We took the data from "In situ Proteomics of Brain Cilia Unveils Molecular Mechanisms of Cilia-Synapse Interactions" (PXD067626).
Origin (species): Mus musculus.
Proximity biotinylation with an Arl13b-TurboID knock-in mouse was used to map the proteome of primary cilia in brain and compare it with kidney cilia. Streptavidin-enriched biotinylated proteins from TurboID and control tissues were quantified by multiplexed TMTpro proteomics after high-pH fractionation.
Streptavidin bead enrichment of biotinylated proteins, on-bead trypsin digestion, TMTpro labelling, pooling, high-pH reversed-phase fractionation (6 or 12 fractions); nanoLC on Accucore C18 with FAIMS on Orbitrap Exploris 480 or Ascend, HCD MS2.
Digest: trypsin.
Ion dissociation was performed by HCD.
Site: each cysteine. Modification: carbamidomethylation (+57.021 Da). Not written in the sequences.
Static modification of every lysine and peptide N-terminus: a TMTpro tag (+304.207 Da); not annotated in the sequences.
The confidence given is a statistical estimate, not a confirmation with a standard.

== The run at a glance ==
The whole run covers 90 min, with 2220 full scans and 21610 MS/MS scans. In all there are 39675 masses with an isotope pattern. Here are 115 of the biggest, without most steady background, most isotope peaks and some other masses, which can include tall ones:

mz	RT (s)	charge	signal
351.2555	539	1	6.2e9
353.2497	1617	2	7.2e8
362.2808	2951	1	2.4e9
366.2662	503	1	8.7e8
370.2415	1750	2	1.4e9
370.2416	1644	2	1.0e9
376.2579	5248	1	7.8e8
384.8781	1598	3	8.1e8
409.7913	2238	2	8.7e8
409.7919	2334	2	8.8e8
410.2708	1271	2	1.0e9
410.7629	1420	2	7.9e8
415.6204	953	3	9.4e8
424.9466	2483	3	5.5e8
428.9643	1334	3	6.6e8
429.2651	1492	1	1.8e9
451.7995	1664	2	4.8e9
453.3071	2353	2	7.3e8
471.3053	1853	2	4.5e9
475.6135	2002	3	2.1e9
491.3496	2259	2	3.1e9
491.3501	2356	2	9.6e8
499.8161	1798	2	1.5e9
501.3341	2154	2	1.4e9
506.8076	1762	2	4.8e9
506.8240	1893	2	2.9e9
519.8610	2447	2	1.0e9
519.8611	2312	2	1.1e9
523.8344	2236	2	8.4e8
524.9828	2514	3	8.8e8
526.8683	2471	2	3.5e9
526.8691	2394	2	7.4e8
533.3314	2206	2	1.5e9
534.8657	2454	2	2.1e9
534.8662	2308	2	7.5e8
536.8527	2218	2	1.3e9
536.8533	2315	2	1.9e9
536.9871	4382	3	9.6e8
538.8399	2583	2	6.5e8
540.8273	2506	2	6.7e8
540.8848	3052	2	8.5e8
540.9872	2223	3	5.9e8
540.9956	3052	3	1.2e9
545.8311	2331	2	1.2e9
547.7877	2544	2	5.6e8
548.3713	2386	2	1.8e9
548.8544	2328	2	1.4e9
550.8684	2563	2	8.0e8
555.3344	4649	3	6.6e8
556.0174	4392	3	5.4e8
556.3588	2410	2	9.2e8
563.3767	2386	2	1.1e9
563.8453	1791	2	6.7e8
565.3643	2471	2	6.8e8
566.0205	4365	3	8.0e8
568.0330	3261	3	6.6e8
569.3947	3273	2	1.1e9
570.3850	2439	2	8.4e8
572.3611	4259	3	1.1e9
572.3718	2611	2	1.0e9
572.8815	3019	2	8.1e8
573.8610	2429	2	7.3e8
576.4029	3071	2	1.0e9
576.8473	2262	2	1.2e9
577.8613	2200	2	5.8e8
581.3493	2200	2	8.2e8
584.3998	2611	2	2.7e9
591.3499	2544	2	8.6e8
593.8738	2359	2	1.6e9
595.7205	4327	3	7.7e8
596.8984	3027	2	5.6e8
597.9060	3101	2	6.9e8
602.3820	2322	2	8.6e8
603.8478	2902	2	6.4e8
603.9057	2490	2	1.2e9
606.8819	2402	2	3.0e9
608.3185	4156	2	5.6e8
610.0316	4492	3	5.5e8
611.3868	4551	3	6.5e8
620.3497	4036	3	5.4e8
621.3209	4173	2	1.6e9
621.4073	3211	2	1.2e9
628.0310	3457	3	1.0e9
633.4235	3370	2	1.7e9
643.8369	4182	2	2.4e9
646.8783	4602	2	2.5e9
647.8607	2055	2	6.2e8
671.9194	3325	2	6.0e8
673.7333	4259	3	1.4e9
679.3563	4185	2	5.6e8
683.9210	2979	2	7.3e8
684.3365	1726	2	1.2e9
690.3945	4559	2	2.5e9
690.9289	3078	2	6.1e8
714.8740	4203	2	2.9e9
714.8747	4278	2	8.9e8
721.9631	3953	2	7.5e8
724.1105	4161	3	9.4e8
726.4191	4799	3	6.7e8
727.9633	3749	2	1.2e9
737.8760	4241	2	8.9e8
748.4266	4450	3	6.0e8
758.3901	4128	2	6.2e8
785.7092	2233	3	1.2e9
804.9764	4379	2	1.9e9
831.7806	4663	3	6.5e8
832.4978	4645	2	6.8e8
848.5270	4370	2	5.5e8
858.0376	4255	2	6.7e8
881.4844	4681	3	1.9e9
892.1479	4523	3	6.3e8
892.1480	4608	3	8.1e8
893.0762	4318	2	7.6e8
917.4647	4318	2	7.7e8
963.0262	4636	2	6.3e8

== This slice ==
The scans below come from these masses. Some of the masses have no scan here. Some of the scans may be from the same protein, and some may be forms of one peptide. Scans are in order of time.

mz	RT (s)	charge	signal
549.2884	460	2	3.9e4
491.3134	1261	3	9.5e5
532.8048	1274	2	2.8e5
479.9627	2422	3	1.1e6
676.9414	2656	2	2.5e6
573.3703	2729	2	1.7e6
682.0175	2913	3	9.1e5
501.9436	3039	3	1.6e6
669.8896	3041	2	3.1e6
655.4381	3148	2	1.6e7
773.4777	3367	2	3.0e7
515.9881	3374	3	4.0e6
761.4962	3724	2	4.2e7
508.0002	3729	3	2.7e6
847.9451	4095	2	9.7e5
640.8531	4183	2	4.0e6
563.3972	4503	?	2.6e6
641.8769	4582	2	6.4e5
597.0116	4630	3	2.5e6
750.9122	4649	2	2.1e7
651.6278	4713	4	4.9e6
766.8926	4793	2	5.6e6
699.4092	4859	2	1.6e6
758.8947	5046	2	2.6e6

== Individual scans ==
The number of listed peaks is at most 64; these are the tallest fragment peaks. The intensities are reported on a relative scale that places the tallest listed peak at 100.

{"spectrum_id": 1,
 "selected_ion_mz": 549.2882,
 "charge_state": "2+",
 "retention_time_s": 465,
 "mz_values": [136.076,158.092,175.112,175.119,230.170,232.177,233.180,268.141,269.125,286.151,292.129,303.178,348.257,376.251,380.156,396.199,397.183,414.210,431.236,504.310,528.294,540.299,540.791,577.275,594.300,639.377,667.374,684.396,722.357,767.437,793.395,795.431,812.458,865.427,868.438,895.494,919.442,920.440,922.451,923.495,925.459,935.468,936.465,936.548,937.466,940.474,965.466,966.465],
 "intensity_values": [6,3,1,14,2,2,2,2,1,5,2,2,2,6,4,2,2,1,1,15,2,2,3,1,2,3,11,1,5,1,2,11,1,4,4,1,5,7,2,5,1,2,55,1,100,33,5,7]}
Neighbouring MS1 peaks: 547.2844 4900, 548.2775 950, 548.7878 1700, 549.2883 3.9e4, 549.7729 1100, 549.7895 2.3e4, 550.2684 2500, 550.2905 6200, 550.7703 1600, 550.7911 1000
Potential peptides: none found

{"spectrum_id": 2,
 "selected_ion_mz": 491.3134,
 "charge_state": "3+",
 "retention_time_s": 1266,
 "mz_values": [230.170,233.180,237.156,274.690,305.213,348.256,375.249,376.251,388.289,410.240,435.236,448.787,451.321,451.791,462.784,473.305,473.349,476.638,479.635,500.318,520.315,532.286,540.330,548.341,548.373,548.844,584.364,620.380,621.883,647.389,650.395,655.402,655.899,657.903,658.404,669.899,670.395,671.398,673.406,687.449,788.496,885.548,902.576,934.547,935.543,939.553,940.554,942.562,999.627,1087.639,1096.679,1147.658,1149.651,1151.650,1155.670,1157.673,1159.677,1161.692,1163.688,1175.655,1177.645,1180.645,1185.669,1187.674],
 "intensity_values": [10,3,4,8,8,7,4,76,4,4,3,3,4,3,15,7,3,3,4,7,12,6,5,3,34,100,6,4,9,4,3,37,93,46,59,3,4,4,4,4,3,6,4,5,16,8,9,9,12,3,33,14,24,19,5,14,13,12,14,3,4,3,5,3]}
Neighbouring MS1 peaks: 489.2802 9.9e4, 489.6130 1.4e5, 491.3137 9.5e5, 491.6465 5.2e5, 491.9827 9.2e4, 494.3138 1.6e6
Potential peptides:
- APPPTRPK, confident
Protein: Ras association (RalGDS/AF-6) and pleckstrin homology domains 1 (Raph1, F2Z3U3)
Peak labels:
451.321: y1 +K
548.373: y2 +P
274.690: y2^2
902.576: y5 +PTR
451.791: y5^2
999.627: y6 +P
500.318: y6^2
1096.679: y7 +P
548.844: y7^2
376.251: b1 +A
473.305: b2 +P
462.784: b6^2
687.449: y3-17
788.496: y4-17
885.548: y5-17
540.330: y7-17^2
348.256: a1
305.213: whole tag

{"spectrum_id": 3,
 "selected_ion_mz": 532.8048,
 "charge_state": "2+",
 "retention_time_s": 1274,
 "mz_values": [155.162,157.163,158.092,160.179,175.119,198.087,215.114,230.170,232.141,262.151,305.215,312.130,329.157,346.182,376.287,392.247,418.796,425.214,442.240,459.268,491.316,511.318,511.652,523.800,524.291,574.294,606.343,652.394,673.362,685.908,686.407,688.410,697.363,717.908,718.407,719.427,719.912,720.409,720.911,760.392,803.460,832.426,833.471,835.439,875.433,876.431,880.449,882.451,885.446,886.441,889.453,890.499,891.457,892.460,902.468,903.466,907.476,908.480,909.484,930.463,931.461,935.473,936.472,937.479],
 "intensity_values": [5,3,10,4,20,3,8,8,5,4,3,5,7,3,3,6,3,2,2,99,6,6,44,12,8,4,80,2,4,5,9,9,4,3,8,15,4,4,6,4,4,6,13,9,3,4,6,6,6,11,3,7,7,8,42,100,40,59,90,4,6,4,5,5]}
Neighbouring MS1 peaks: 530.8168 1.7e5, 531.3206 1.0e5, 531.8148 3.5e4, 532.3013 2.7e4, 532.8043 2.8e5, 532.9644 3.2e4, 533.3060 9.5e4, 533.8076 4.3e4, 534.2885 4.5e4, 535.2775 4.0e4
Potential peptides:
- SVDLNGR, confident
Protein: Neurexin-1 (Nrxn1, Q9CS84) (or a close relative)
Peak labels:
175.119: y1 +R
232.141: y2 +G
346.182: y3 +N
459.268: y4 +L
574.294: y5 +D
673.362: y6 +V
392.247: b1 +S
491.316: b2 +V
606.343: b3 +D
719.427: b4 +L
833.471: b5 +N
890.499: b6 +G
158.092: y1-17
215.114: y2-17
329.157: y3-17
442.240: y4-17
523.800: precursor-18^2
524.291: precursor-17^2
305.215: whole tag

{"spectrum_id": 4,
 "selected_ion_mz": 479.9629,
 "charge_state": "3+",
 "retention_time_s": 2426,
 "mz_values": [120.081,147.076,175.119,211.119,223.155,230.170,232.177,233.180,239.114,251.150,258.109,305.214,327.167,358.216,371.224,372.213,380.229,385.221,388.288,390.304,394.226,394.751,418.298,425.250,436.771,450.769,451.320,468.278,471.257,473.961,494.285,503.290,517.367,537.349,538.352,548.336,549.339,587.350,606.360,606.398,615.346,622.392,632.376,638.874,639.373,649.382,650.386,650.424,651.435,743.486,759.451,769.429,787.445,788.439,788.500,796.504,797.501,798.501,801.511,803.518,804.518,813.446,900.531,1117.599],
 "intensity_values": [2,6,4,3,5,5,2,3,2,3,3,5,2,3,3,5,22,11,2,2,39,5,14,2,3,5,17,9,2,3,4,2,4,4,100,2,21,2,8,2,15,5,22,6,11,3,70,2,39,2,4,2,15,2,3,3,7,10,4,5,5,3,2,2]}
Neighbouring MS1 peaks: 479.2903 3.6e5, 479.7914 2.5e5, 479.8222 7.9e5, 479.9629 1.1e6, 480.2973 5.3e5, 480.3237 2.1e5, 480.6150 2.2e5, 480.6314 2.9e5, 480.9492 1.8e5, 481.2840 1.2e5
Potential peptides:
- LMTHISK, confident
Protein: V-type proton ATPase subunit H (Atp6v1h, Q8BVE3)
Peak labels:
451.320: y1 +K
538.352: y2 +S
651.435: y3 +I
788.500: y4 +H
394.751: y4^2
418.298: b1 +L
549.339: b2 +M
650.386: b3 +T
787.445: b4 +H
394.226: b4^2
900.531: b5 +I
450.769: b5^2
494.285: b6^2 +S
632.376: b3-18
769.429: b4-18
385.221: b4-18^2
390.304: a1
622.392: a3
759.451: a4
473.961: precursor-18^3
211.119: int. TH-28
223.155: int. HI-28
239.114: int. TH
251.150: int. HI
305.214: whole tag

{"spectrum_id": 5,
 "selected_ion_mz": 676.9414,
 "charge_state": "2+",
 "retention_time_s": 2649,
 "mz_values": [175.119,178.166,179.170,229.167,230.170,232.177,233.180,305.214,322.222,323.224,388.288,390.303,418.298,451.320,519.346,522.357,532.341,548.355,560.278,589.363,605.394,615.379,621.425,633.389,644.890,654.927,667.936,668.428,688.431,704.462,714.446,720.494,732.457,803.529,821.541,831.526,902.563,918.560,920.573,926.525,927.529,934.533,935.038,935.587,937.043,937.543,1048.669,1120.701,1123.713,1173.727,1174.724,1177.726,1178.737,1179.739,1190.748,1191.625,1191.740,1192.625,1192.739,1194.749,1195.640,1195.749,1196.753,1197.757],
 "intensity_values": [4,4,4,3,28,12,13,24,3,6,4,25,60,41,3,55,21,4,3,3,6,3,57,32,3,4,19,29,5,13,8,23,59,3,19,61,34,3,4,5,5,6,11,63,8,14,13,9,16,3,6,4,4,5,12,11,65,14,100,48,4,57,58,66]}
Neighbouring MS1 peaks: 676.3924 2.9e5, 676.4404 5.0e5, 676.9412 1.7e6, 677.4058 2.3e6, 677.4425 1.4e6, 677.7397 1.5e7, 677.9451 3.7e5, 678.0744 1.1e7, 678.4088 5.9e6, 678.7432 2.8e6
Potential peptides:
- INTVVAK, confident
Protein: Reticulon-1 (Rtn1, Q8K0T0)
Peak labels:
451.320: y1 +K
522.357: y2 +A
621.425: y3 +V
720.494: y4 +V
821.541: y5 +T
935.587: y6 +N
418.298: b1 +I
532.341: b2 +N
633.389: b3 +T
732.457: b4 +V
831.526: b5 +V
902.563: b6 +A
803.529: y5-18
918.560: y6-17
615.379: b3-18
714.446: b4-18
390.303: a1
605.394: a3
704.462: a4
667.936: precursor-18^2
668.428: precursor-17^2
305.214: whole tag

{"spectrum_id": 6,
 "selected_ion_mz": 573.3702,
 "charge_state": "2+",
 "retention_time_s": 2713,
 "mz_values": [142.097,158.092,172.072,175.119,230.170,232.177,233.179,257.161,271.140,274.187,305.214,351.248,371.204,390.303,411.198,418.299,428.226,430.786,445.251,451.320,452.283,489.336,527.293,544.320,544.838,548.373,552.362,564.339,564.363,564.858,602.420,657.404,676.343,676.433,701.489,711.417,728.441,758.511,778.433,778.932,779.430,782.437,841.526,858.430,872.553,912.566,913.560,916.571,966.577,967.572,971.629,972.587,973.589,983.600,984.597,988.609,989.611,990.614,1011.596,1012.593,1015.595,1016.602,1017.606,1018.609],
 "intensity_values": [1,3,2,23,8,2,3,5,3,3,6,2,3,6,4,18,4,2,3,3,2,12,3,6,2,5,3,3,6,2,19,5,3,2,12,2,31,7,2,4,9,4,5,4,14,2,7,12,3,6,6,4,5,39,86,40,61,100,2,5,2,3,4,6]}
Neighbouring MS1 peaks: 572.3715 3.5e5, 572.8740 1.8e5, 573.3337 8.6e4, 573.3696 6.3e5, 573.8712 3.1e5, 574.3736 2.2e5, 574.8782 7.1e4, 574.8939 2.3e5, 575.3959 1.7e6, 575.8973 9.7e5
Potential peptides:
- IAIVGNVR, confident
Protein: Neurexin-1 (Nrxn1, Q9CS84)
Peak labels:
175.119: y1 +R
274.187: y2 +V
445.251: y4 +GN
544.320: y5 +V
657.404: y6 +I
728.441: y7 +A
418.299: b1 +I
489.336: b2 +A
602.420: b3 +I
701.489: b4 +V
758.511: b5 +G
872.553: b6 +N
971.629: b7 +V
158.092: y1-17
257.161: y2-17
371.204: y3-17
428.226: y4-17
527.293: y5-17
711.417: y7-17
390.303: a1
564.363: precursor-18^2
564.858: precursor-17^2
271.140: int. VGN
305.214: whole tag

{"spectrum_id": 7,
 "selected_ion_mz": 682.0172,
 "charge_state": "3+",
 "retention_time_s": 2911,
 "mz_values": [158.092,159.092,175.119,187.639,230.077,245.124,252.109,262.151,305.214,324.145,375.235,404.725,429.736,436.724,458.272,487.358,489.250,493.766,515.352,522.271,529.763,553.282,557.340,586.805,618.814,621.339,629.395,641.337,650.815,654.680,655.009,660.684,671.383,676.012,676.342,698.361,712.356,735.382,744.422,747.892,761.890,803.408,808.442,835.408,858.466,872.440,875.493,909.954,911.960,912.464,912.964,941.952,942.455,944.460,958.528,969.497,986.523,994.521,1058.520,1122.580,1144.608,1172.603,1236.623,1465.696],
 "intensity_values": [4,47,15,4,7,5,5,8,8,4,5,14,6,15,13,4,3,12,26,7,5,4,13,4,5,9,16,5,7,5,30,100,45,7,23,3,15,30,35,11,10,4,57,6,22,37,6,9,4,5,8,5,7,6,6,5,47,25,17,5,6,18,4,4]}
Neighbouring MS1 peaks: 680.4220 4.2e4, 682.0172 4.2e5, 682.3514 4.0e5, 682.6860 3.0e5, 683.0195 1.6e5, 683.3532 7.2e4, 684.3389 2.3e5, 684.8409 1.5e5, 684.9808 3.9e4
Potential peptides:
- PLNDNQWHNVM(ox)ISR, confident
Protein: Neurexin-1 (Nrxn1, Q9CS84)
Peak labels:
175.119: y1 +R
262.151: y2 +S
375.235: y3 +I
522.271: y4 +M(ox)
621.339: y5 +V
735.382: y6 +N
872.440: y7 +H
436.724: y7^2
1058.520: y8 +W
529.763: y8^2
650.815: y10^2 +NQ
515.352: b2 +PL
629.395: b3 +N
744.422: b4 +D
858.466: b5 +N
986.523: b6 +Q
1172.603: b7 +W
712.356: b9^2 +HN
761.890: b10^2 +V
835.408: b11^2 +M(ox)
158.092: y1-17
245.124: y2-17
458.272: y4-64
557.340: y5-64
671.383: y6-64
808.442: y7-64
404.725: y7-64^2
994.521: y8-64
1122.580: y9-64
1236.623: y10-64
618.814: y10-64^2
1465.696: y12-64
969.497: b6-17
487.358: a2
958.528: a6
1144.608: a7
660.684: precursor-64^3
676.012: precursor-18^3
676.342: precursor-17^3
230.077: int. ND
252.109: int. HN
324.145: int. WH
159.092: W immonium
305.214: whole tag

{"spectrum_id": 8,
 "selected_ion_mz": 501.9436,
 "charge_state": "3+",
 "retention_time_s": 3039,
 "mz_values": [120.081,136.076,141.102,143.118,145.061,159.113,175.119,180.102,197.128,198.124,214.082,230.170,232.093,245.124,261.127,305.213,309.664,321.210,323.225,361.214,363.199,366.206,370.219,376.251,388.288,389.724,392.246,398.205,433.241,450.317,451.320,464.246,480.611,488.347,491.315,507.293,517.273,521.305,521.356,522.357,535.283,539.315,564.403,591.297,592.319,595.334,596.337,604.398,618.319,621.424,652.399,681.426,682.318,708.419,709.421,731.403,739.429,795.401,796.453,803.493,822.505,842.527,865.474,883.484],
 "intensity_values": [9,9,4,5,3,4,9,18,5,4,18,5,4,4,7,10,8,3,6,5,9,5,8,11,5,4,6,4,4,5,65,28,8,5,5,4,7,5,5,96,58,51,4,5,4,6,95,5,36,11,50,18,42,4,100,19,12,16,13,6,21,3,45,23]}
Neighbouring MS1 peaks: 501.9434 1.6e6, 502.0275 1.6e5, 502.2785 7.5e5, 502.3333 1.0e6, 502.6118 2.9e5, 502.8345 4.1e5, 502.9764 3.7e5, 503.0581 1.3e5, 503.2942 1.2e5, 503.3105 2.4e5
Potential peptides:
- AYGILM(ox)ATTSR, confident
Protein: Neurexin-1 (Nrxn1, Q9CS84)
Peak labels:
175.119: y1 +R
363.199: y3 +TS
464.246: y4 +T
535.283: y5 +A
682.318: y6 +M(ox)
795.401: y7 +L
398.205: y7^2
376.251: b1 +A
539.315: b2 +Y
596.337: b3 +G
709.421: b4 +I
822.505: b5 +L
245.124: y2-17
517.273: y5-18
618.319: y6-64
731.403: y7-64
366.206: y7-64^2
521.305: b2-18
681.426: a4
480.611: precursor-64^3
261.127: int. LM(ox)
136.076: Y immonium
305.213: whole tag

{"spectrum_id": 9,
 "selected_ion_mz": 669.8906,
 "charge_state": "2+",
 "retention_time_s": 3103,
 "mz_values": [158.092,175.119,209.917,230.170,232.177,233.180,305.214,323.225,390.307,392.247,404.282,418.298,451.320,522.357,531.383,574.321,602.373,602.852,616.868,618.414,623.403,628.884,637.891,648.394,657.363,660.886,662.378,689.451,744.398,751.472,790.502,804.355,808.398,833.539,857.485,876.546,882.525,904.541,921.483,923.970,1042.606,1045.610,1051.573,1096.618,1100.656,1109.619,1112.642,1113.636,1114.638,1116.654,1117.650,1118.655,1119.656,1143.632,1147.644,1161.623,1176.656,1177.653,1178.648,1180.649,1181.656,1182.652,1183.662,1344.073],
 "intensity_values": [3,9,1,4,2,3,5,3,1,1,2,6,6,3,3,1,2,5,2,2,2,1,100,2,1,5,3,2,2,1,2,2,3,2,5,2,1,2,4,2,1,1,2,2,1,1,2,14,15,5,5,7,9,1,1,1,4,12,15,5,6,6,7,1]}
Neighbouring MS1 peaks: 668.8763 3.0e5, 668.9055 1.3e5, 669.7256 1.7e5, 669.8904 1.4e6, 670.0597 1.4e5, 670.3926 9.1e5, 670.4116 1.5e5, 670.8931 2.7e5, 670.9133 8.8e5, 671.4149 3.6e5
Potential peptides:
- LLSATNM(ox)LR, fairly confident
Protein: Isocitrate dehydrogenase [NAD] subunit, mitochondrial (Idh3b, Q91VA7)
Peak labels:
175.119: y1 +R
808.398: y7
921.483: y8 +L
418.298: b1 +L
531.383: b2 +L
618.414: b3 +S
689.451: b4 +A
790.502: b5 +T
904.541: b6 +N
1051.573: b7 +M(ox)
158.092: y1-17
657.363: y6-64
744.398: y7-64
857.485: y8-64
1100.656: b8-64
1147.644: b8-17
390.307: a1
876.546: a6
637.891: precursor-64^2
660.886: precursor-18^2
305.214: whole tag

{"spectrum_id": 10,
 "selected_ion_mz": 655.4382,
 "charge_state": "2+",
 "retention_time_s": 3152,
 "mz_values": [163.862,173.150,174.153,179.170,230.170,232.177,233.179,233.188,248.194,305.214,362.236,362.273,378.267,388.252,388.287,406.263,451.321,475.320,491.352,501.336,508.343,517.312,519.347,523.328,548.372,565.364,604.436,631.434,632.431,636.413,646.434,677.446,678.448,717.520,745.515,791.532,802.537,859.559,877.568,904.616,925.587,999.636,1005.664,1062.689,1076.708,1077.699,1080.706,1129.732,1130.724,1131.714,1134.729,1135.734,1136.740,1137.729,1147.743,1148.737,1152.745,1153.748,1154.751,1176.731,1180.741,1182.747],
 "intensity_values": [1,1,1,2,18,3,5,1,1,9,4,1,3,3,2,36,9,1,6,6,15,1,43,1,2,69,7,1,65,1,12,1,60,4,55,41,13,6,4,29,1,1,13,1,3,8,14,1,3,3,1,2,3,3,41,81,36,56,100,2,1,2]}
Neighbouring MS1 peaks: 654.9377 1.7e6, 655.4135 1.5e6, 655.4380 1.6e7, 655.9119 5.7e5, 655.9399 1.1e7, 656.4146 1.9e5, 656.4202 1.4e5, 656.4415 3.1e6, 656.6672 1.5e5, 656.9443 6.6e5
Potential peptides:
- TIIIGGK, confident
Protein: Neurexin-1 (Nrxn1, Q9CS84) (or a close relative)
Peak labels:
451.321: y1 +K
508.343: y2 +G
565.364: y3 +G
678.448: y4 +I
791.532: y5 +I
904.616: y6 +I
406.263: b1 +T
519.347: b2 +I
632.431: b3 +I
745.515: b4 +I
802.537: b5 +G
859.559: b6 +G
501.336: b2-18
378.267: a1
491.352: a2
604.436: a3
717.520: a4
646.434: precursor-18^2
305.214: whole tag

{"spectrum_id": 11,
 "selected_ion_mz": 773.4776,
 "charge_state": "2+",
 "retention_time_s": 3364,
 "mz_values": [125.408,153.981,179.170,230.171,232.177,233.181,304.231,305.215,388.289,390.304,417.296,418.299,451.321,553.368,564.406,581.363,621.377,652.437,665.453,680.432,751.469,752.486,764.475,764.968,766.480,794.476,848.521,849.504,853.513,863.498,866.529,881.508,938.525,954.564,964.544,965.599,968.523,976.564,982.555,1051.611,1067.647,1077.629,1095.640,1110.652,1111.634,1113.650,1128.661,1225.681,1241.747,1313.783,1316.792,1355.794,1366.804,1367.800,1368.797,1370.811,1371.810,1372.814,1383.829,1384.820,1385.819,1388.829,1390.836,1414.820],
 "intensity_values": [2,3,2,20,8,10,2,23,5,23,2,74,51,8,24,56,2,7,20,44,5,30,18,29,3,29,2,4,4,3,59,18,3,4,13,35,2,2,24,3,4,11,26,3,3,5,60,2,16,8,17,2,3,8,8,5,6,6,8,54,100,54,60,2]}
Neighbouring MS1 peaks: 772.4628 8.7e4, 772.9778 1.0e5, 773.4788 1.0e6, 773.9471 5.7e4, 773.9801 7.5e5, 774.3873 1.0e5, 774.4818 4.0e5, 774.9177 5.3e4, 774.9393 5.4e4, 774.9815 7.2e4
Potential peptides:
- LYVNSTLK, confident
Protein: Reticulon-1 (Rtn1, Q8K0T0)
Peak labels:
451.321: y1 +K
564.406: y2 +L
665.453: y3 +T
752.486: y4 +S
866.529: y5 +N
965.599: y6 +V
1128.661: y7 +Y
418.299: b1 +L
581.363: b2 +Y
680.432: b3 +V
794.476: b4 +N
881.508: b5 +S
982.555: b6 +T
1095.640: b7 +L
848.521: y5-18
849.504: y5-17
1110.652: y7-18
1111.634: y7-17
863.498: b5-18
964.544: b6-18
1077.629: b7-18
390.304: a1
553.368: a2
652.437: a3
766.480: a4
853.513: a5
954.564: a6
1067.647: a7
764.475: precursor-18^2
764.968: precursor-17^2
305.215: whole tag

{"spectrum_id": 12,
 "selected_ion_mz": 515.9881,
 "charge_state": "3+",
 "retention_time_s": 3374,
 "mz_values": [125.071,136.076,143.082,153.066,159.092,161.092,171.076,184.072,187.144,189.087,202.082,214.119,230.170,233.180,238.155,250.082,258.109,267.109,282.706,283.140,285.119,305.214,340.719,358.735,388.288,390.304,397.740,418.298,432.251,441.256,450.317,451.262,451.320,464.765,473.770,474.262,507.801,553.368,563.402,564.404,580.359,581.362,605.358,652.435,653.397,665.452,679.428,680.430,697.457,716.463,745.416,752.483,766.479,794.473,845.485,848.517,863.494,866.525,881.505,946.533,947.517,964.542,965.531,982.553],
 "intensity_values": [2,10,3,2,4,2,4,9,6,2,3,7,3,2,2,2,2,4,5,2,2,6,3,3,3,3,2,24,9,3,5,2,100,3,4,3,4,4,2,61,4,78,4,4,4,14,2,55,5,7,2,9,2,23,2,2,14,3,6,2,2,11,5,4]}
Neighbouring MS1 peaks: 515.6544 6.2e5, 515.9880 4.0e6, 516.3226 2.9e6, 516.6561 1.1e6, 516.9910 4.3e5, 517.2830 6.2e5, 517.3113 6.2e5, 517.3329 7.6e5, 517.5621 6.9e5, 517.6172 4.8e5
Same neutral mass as scan 11, at another charge and at about the same time. Recurring here: scan 11's b4, b5, b6, y1, y2, y3, y4 and y5.
Potential peptides:
- LYVNSTLK, confident
Protein: Reticulon-1 (Rtn1, Q8K0T0)
Peak labels:
451.320: y1 +K
564.404: y2 +L
282.706: y2^2
665.452: y3 +T
752.483: y4 +S
866.525: y5 +N
418.298: b1 +L
581.362: b2 +Y
680.430: b3 +V
794.473: b4 +N
881.505: b5 +S
982.553: b6 +T
848.517: y5-18
863.494: b5-18
964.542: b6-18
965.531: b6-17
390.304: a1
553.368: a2
652.435: a3
766.479: a4
161.092: int. ST-28
171.076: int. ST-18
184.072: int. NS-18
189.087: int. ST
202.082: int. NS
214.119: int. VN
136.076: Y immonium
305.214: whole tag

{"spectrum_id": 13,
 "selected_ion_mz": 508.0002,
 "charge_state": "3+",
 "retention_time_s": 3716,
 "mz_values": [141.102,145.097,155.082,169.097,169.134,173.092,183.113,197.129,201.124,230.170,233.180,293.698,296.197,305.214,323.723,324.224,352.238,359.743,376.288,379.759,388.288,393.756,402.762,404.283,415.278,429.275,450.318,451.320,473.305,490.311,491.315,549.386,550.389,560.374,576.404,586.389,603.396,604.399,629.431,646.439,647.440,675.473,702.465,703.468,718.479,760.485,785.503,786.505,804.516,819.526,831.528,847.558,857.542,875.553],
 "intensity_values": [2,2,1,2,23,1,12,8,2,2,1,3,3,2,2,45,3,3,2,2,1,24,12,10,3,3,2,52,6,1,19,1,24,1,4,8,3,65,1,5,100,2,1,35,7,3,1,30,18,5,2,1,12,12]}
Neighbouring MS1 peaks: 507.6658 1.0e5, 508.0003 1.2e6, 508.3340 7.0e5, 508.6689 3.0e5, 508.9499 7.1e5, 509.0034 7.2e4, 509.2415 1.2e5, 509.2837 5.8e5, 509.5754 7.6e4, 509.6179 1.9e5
Potential peptides:
- VSLVTAPVK, confident
Protein: Reticulon-1 (Rtn1, Q8K0T0)
Peak labels:
451.320: y1 +K
550.389: y2 +V
647.440: y3 +P
324.224: y3^2
718.479: y4 +A
359.743: y4^2
819.526: y5 +T
404.283: b1 +V
491.315: b2 +S
604.399: b3 +L
703.468: b4 +V
804.516: b5 +T
875.553: b6 +A
629.431: y3-18
473.305: b2-18
586.389: b3-18
786.505: b5-18
857.542: b6-18
376.288: a1
576.404: a3
675.473: a4
847.558: a6
141.102: int. AP-28
145.097: int. TA-28
155.082: int. TA-18
169.097: int. AP
169.134: int. PV-28
173.092: int. TA
183.113: int. SL-18
197.129: int. PV
201.124: int. SL
305.214: whole tag

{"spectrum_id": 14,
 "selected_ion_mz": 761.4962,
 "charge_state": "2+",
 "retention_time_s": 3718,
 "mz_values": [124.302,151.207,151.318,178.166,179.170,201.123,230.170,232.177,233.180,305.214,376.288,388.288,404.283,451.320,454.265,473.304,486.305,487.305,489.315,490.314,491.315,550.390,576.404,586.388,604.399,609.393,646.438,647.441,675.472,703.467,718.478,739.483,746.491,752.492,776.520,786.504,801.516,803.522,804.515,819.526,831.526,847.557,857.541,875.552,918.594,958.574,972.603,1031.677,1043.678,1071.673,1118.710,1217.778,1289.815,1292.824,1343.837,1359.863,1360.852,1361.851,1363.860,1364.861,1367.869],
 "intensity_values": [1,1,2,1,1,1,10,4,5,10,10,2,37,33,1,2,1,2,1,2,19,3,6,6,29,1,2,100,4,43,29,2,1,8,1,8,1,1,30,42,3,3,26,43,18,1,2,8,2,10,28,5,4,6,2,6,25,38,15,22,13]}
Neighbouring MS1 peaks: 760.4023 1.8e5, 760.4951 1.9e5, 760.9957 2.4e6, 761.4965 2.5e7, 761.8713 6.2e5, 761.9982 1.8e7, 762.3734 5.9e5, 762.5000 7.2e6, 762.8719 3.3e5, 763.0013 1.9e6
Same neutral mass as scan 13, in a different charge state and at about the same time. The peaks in common include that scan's b4, b5, b6, y1, y2, y3, y4 and y5.
Potential peptides:
- VSLVTAPVK, confident
Protein: Reticulon-1 (Rtn1, Q8K0T0)
Peak labels:
451.320: y1 +K
550.390: y2 +V
647.441: y3 +P
718.478: y4 +A
819.526: y5 +T
918.594: y6 +V
1031.677: y7 +L
1118.710: y8 +S
404.283: b1 +V
491.315: b2 +S
604.399: b3 +L
703.467: b4 +V
804.515: b5 +T
875.552: b6 +A
972.603: b7 +P
1071.673: b8 +V
801.516: y5-18
473.304: b2-18
586.388: b3-18
786.504: b5-18
857.541: b6-18
376.288: a1
576.404: a3
675.472: a4
776.520: a5
847.557: a6
1043.678: a8
752.492: precursor-18^2
201.123: int. SL
305.214: whole tag

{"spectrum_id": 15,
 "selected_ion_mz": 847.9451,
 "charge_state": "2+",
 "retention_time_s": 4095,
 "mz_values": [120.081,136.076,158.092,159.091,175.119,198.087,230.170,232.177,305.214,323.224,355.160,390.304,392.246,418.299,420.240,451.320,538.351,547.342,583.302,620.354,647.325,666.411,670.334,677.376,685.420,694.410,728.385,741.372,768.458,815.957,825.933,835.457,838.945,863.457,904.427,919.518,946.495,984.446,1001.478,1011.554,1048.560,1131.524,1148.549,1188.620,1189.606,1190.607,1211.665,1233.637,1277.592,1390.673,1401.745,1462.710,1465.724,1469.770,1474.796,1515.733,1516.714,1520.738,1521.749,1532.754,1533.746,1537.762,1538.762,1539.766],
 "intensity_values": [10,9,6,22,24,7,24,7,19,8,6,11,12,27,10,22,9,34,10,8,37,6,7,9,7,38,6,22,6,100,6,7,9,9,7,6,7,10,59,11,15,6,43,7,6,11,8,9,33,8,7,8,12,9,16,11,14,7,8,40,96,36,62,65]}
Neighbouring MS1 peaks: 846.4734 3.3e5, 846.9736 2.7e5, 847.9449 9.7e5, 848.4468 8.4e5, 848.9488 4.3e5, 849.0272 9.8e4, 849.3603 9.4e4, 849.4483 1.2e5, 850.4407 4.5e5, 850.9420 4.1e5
Potential peptides:
- LEFPGAEGQWTR, confident
Protein: Neurexin-1 (Nrxn1, Q9CS84)
Peak labels:
175.119: y1 +R
647.325: y5
904.427: y8 +GAE
1001.478: y9 +P
1148.549: y10 +F
1277.592: y11 +E
418.299: b1 +L
547.342: b2 +E
694.410: b3 +F
919.518: b6 +PGA
1048.560: b7 +E
1233.637: b9 +GQ
158.092: y1-17
984.446: y9-17
1131.524: y10-17
390.304: a1
666.411: a3
838.945: precursor-18^2
355.160: int. PGAE
120.081: F immonium
159.091: W immonium
305.214: whole tag

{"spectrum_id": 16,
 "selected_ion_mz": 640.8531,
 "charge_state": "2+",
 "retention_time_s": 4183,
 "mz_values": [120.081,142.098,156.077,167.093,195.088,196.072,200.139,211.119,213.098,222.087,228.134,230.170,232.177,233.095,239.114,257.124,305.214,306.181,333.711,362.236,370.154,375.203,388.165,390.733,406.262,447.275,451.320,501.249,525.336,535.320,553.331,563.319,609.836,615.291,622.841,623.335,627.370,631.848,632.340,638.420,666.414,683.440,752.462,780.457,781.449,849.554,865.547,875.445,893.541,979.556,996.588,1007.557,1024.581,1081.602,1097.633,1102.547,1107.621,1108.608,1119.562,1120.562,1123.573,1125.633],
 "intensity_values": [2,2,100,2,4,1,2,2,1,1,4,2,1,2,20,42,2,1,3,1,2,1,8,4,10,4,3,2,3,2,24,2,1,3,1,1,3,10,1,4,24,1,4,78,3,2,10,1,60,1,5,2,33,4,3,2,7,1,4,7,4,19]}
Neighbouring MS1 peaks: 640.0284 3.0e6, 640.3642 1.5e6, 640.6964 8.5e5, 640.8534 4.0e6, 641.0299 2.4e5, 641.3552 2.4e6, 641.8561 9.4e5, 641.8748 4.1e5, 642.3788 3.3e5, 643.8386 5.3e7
Potential peptides:
- TFINLMTH, confident
Protein: V-type proton ATPase subunit H (Atp6v1h, Q8BVE3)
Peak labels:
156.077: y1 +H
257.124: y2 +T
388.165: y3 +M
501.249: y4 +L
615.291: y5 +N
875.445: y7 +FI
406.262: b1 +T
553.331: b2 +F
666.414: b3 +I
780.457: b4 +N
893.541: b5 +L
1024.581: b6 +M
1125.633: b7 +T
239.114: y2-18
370.154: y3-18
535.320: b2-18
1007.557: b6-17
1107.621: b7-18
1108.608: b7-17
525.336: a2
638.420: a3
752.462: a4
865.547: a5
996.588: a6
1097.633: a7
631.848: precursor-18^2
632.340: precursor-17^2
200.139: int. IN-28
228.134: int. IN
233.095: int. MT
375.203: int. FIN
120.081: F immonium
305.214: whole tag

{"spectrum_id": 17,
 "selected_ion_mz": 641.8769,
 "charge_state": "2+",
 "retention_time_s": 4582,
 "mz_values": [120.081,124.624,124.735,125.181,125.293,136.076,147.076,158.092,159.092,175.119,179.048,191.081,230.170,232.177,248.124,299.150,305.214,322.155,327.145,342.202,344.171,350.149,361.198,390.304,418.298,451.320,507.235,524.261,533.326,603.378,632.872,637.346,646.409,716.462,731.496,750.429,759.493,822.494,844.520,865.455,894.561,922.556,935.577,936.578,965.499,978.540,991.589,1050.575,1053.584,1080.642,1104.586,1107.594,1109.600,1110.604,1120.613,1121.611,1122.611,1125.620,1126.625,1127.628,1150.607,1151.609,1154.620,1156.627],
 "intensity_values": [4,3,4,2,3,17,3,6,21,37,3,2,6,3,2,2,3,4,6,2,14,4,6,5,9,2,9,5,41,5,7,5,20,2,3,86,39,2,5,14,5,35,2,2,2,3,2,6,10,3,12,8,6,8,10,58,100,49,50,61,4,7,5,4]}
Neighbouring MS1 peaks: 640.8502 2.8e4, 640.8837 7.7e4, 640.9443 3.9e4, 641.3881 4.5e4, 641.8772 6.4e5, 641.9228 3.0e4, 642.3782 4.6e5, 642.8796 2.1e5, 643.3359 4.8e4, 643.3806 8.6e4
Potential peptides:
- IDLLYWR, confident
Protein: Reticulon-1 (Rtn1, Q8K0T0)
Peak labels:
175.119: y1 +R
361.198: y2 +W
524.261: y3 +Y
637.346: y4 +L
750.429: y5 +L
865.455: y6 +D
418.298: b1 +I
533.326: b2 +D
646.409: b3 +L
759.493: b4 +L
922.556: b5 +Y
158.092: y1-17
344.171: y2-17
507.235: y3-17
390.304: a1
731.496: a4
894.561: a5
632.872: precursor-18^2
322.155: int. YW-28
342.202: int. DLL
350.149: int. YW
136.076: Y immonium
159.092: W immonium
305.214: whole tag

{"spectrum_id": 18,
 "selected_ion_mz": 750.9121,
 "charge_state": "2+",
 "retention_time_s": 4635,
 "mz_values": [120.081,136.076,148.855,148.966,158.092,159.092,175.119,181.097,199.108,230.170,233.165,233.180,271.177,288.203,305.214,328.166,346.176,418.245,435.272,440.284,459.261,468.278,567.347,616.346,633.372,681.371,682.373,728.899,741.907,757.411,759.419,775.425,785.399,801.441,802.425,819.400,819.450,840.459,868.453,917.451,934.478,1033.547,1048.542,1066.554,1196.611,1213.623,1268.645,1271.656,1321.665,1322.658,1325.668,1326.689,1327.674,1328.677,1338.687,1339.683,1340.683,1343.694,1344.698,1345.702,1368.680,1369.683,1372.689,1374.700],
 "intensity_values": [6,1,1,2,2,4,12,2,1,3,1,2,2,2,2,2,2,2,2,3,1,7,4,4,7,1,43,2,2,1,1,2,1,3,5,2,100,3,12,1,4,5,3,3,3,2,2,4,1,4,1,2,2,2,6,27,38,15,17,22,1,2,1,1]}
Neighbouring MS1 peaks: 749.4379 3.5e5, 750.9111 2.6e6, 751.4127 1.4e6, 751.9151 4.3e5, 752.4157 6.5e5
Potential peptides:
- YVDWPTFLR, confident
Protein: PHD finger protein 24 (Phf24, Q80TL4)
Peak labels:
175.119: y1 +R
288.203: y2 +L
435.272: y3 +F
633.372: y5 +PT
819.450: y6 +W
934.478: y7 +D
1033.547: y8 +V
468.278: b1 +Y
567.347: b2 +V
682.373: b3 +D
868.453: b4 +W
1066.554: b6 +PT
1213.623: b7 +F
158.092: y1-17
271.177: y2-17
418.245: y3-17
616.346: y5-17
801.441: y6-18
802.425: y6-17
917.451: y7-17
1048.542: b6-18
440.284: a1
840.459: a4
741.907: precursor-18^2
181.097: int. PT-18
199.108: int. PT
328.166: int. PTF-18
346.176: int. PTF
459.261: int. PTFL
120.081: F immonium
136.076: Y immonium
159.092: W immonium
305.214: whole tag

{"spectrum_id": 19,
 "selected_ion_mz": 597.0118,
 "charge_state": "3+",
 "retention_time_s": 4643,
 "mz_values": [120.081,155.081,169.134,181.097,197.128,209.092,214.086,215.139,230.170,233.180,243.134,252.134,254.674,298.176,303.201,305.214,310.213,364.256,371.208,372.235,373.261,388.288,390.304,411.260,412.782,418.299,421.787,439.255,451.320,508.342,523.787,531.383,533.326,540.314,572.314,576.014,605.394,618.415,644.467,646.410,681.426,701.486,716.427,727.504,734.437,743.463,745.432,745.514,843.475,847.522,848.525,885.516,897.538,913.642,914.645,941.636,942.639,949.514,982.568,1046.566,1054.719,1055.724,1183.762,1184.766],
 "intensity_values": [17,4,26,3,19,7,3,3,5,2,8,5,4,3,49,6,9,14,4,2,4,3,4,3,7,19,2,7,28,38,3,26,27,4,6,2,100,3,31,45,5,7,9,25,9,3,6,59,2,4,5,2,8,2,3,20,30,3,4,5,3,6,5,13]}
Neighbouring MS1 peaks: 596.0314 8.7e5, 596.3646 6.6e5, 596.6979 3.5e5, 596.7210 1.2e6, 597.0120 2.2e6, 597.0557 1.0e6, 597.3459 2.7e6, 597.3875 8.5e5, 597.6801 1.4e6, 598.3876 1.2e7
Potential peptides:
- LDLPPGFM(ox)FK, confident
Protein: Myc box-dependent-interacting protein 1 (Bin1, O08539)
Peak labels:
451.320: y1 +K
949.514: y5
1046.566: y6 +P
523.787: y6^2
572.314: y7^2 +P
418.299: b1 +L
533.326: b2 +D
646.410: b3 +L
743.463: b4 +P
897.538: b6 +PG
681.426: y3-64
885.516: y5-64
982.568: y6-64
540.314: y7-64^2
390.304: a1
618.415: a3
252.134: int. PPG
120.081: F immonium
305.214: whole tag

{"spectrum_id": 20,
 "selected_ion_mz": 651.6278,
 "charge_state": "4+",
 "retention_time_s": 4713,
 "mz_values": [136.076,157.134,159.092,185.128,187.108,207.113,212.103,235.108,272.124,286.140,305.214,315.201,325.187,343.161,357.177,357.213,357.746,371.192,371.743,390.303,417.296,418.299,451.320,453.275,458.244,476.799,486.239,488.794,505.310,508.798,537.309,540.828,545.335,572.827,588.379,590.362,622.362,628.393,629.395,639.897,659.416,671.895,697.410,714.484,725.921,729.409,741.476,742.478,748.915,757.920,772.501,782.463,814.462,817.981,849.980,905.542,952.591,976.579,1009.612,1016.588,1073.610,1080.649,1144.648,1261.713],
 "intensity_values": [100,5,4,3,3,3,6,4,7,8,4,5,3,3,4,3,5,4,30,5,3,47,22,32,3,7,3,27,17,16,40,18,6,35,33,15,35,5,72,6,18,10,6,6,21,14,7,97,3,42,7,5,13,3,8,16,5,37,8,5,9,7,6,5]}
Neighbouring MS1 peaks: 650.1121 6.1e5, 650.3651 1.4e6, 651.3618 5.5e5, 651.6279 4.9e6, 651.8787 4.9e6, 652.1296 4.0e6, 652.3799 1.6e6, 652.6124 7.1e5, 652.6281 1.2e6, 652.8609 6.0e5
Potential peptides:
- IPNIYAIGDVVAGPM(ox)LAHK, confident
Protein: Dihydrolipoyl dehydrogenase, mitochondrial (Dld, O08749)
Peak labels:
451.320: y1 +K
588.379: y2 +H
659.416: y3 +A
772.501: y4 +L
1016.588: y6 +PM(ox)
508.798: y6^2
1073.610: y7 +G
537.309: y7^2
1144.648: y8 +A
572.827: y8^2
622.362: y9^2 +V
671.895: y10^2 +V
729.409: y11^2 +D
757.920: y12^2 +G
814.462: y13^2 +I
849.980: y14^2 +A
418.299: b1 +I
629.395: b3 +PN
742.478: b4 +I
905.542: b5 +Y
976.579: b6 +A
1261.713: b9 +IGD
952.591: y6-64
476.799: y6-64^2
1009.612: y7-64
505.310: y7-64^2
1080.649: y8-64
540.828: y8-64^2
590.362: y9-64^2
639.897: y10-64^2
697.410: y11-64^2
725.921: y12-64^2
748.915: y12-18^2
782.463: y13-64^2
817.981: y14-64^2
390.303: a1
714.484: a4
157.134: int. AI-28
185.128: int. AI
207.113: int. YA-28
212.103: int. PN
235.108: int. YA
272.124: int. GDV
286.140: int. IGD
325.187: int. PNI
357.177: int. AIGD
371.192: int. GDVV
136.076: Y immonium
305.214: whole tag

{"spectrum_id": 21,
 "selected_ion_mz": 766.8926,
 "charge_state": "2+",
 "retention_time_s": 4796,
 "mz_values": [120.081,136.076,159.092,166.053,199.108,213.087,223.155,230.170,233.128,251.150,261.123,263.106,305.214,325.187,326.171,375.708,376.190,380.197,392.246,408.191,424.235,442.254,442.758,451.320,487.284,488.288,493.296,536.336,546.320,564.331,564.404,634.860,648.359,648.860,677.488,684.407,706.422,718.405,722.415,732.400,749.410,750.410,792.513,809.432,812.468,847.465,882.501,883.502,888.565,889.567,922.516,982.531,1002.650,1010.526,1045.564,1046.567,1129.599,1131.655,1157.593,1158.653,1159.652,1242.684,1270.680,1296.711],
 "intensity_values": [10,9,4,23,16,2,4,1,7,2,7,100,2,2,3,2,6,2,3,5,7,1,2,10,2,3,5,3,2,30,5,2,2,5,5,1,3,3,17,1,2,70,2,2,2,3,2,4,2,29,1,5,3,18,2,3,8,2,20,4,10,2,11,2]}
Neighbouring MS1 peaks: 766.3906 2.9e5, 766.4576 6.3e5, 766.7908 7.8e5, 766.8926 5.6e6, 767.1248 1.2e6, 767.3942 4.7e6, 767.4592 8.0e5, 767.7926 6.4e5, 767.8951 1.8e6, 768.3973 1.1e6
Potential peptides:
- STAWPYFLPM(ox), fairly confident
- STAWPYFLP(ox)M, doubtful
The doubt is over which residue is modified.
Protein: V-type proton ATPase subunit H (Atp6v1h, Q8BVE3)
Peak labels under the best match:
166.053: y1 +M(ox)
263.106: y2 +P
376.190: y3 +L
392.246: b1 +S
493.296: b2 +T
564.331: b3 +A
750.410: b4 +W
847.465: b5 +P
1010.526: b6 +Y
1157.593: b7 +F
1270.680: b8 +L
199.108: y2-64
546.320: b3-18
732.400: b4-18
536.336: a3
722.415: a4
982.531: a6
1129.599: a7
1242.684: a8
233.128: int. PY-28
261.123: int. PY
408.191: int. PYF
120.081: F immonium
136.076: Y immonium
159.092: W immonium
305.214: whole tag

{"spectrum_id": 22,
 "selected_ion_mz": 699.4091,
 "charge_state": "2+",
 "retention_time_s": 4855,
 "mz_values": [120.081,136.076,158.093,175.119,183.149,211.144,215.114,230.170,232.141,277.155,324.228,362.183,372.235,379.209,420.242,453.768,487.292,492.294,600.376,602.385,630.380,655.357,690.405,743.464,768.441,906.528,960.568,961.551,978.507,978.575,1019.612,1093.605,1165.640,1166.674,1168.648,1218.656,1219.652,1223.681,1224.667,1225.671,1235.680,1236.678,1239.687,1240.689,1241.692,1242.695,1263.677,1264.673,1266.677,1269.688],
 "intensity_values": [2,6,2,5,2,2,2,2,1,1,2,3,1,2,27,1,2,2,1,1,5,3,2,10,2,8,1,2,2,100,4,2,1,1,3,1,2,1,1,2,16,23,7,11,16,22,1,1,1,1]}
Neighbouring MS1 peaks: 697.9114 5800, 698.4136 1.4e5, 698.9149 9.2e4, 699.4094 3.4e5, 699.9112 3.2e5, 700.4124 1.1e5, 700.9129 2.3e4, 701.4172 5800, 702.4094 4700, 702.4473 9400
Potential peptides:
- DPILYLFGR, confident
Protein: Testis-expressed protein 2 (Tex2, Q6ZPJ0)
Peak labels:
175.119: y1 +R
232.141: y2 +G
379.209: y3 +F
492.294: y4 +L
655.357: y5 +Y
768.441: y6 +L
978.575: y8 +PI
420.242: b1 +D
630.380: b3 +PI
743.464: b4 +L
906.528: b5 +Y
1019.612: b6 +L
1166.674: b7 +F
158.093: y1-17
215.114: y2-17
362.183: y3-17
961.551: y8-17
602.385: a3
690.405: precursor-18^2
183.149: int. PI-28
211.144: int. PI
277.155: int. LY
324.228: int. PIL
487.292: int. PILY
600.376: int. PILYL
120.081: F immonium
136.076: Y immonium

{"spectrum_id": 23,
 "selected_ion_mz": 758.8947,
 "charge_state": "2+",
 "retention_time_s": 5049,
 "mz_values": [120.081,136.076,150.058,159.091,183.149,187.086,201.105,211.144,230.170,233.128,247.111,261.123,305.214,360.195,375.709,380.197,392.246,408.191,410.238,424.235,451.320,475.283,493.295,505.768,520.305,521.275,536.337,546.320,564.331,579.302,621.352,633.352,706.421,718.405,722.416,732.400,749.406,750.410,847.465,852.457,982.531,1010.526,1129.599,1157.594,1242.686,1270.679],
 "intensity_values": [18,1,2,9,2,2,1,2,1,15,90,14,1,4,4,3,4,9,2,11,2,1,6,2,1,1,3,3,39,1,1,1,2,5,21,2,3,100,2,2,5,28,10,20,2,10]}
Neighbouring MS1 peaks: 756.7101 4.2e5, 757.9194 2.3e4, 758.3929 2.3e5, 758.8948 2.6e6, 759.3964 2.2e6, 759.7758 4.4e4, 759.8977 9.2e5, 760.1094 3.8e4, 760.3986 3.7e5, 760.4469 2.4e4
Against scan 21, this peptide measures about 16.00 Da lighter. Shared peaks include that scan's b1, b2, b3, b4, b5, b6, b7 and b8. Moved by the same mass: that scan's y1 to 150.058, y2 to 247.111, y3 to 360.195.
Potential peptides:
- STAWPYFLPM, confident
Protein: V-type proton ATPase subunit H (Atp6v1h, Q8BVE3)
Peak labels:
150.058: y1 +M
247.111: y2 +P
360.195: y3 +L
392.246: b1 +S
493.295: b2 +T
564.331: b3 +A
750.410: b4 +W
847.465: b5 +P
1010.526: b6 +Y
1157.594: b7 +F
1270.679: b8 +L
475.283: b2-18
546.320: b3-18
732.400: b4-18
536.337: a3
722.416: a4
982.531: a6
1129.599: a7
1242.686: a8
183.149: int. LP-28
211.144: int. LP
233.128: int. PY-28
261.123: int. PY
408.191: int. PYF
521.275: int. PYFL
120.081: F immonium
136.076: Y immonium
159.091: W immonium
305.214: whole tag

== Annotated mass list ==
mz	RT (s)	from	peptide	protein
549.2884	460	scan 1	unlabelled	-
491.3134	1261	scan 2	APPPTRPK	Raph1
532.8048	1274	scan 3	SVDLNGR	Nrxn1 (or a close relative)
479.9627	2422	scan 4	LMTHISK	Atp6v1h
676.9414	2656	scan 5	INTVVAK	Rtn1
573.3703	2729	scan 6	IAIVGNVR	Nrxn1
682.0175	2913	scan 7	PLNDNQWHNVM(ox)ISR	Nrxn1
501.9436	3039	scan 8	AYGILM(ox)ATTSR	Nrxn1
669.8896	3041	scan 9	LLSATNM(ox)LR	Idh3b
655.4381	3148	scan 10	TIIIGGK	Nrxn1 (or a close relative)
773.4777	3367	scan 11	LYVNSTLK	Rtn1
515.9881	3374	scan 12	LYVNSTLK	Rtn1
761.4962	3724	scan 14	VSLVTAPVK	Rtn1
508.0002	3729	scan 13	VSLVTAPVK	Rtn1
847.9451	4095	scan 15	LEFPGAEGQWTR	Nrxn1
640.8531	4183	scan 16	TFINLMTH	Atp6v1h
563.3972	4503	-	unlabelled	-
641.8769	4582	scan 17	IDLLYWR	Rtn1
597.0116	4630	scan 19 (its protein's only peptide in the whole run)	LDLPPGFM(ox)FK	Bin1 (rests on one peptide)
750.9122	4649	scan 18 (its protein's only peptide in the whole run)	YVDWPTFLR	Phf24 (rests on one peptide)
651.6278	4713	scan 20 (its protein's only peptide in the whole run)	IPNIYAIGDVVAGPM(ox)LAHK	Dld (rests on one peptide)
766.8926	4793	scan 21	STAWPYFLPM(ox) (site uncertain)	Atp6v1h
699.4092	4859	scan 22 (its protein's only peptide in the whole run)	DPILYLFGR	Tex2 (rests on one peptide)
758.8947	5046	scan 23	STAWPYFLPM	Atp6v1h

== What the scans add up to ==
- Scans 3, 6, 7, 8, 10 and 15: 6 peptides of Neurexin-1 (Nrxn1, Q9CS84). These scans cover residues 31-42, 758-768, 989-1002, 1062-1068, 1288-1294 and 1325-1332 of its 1514 residues. 2 of the peptides could also come from a close relative.
- Scans 4, 16, 21 and 23: 3 peptides of V-type proton ATPase subunit H (Atp6v1h, Q8BVE3). These scans cover residues 76-86 and 120-129 of its 483 residues.
- Scans 5, 11, 12, 13, 14 and 17: 4 peptides of Reticulon-1 (Rtn1, Q8K0T0). These scans cover residues 274-282, 594-600, 685-692 and 761-767 of its 780 residues.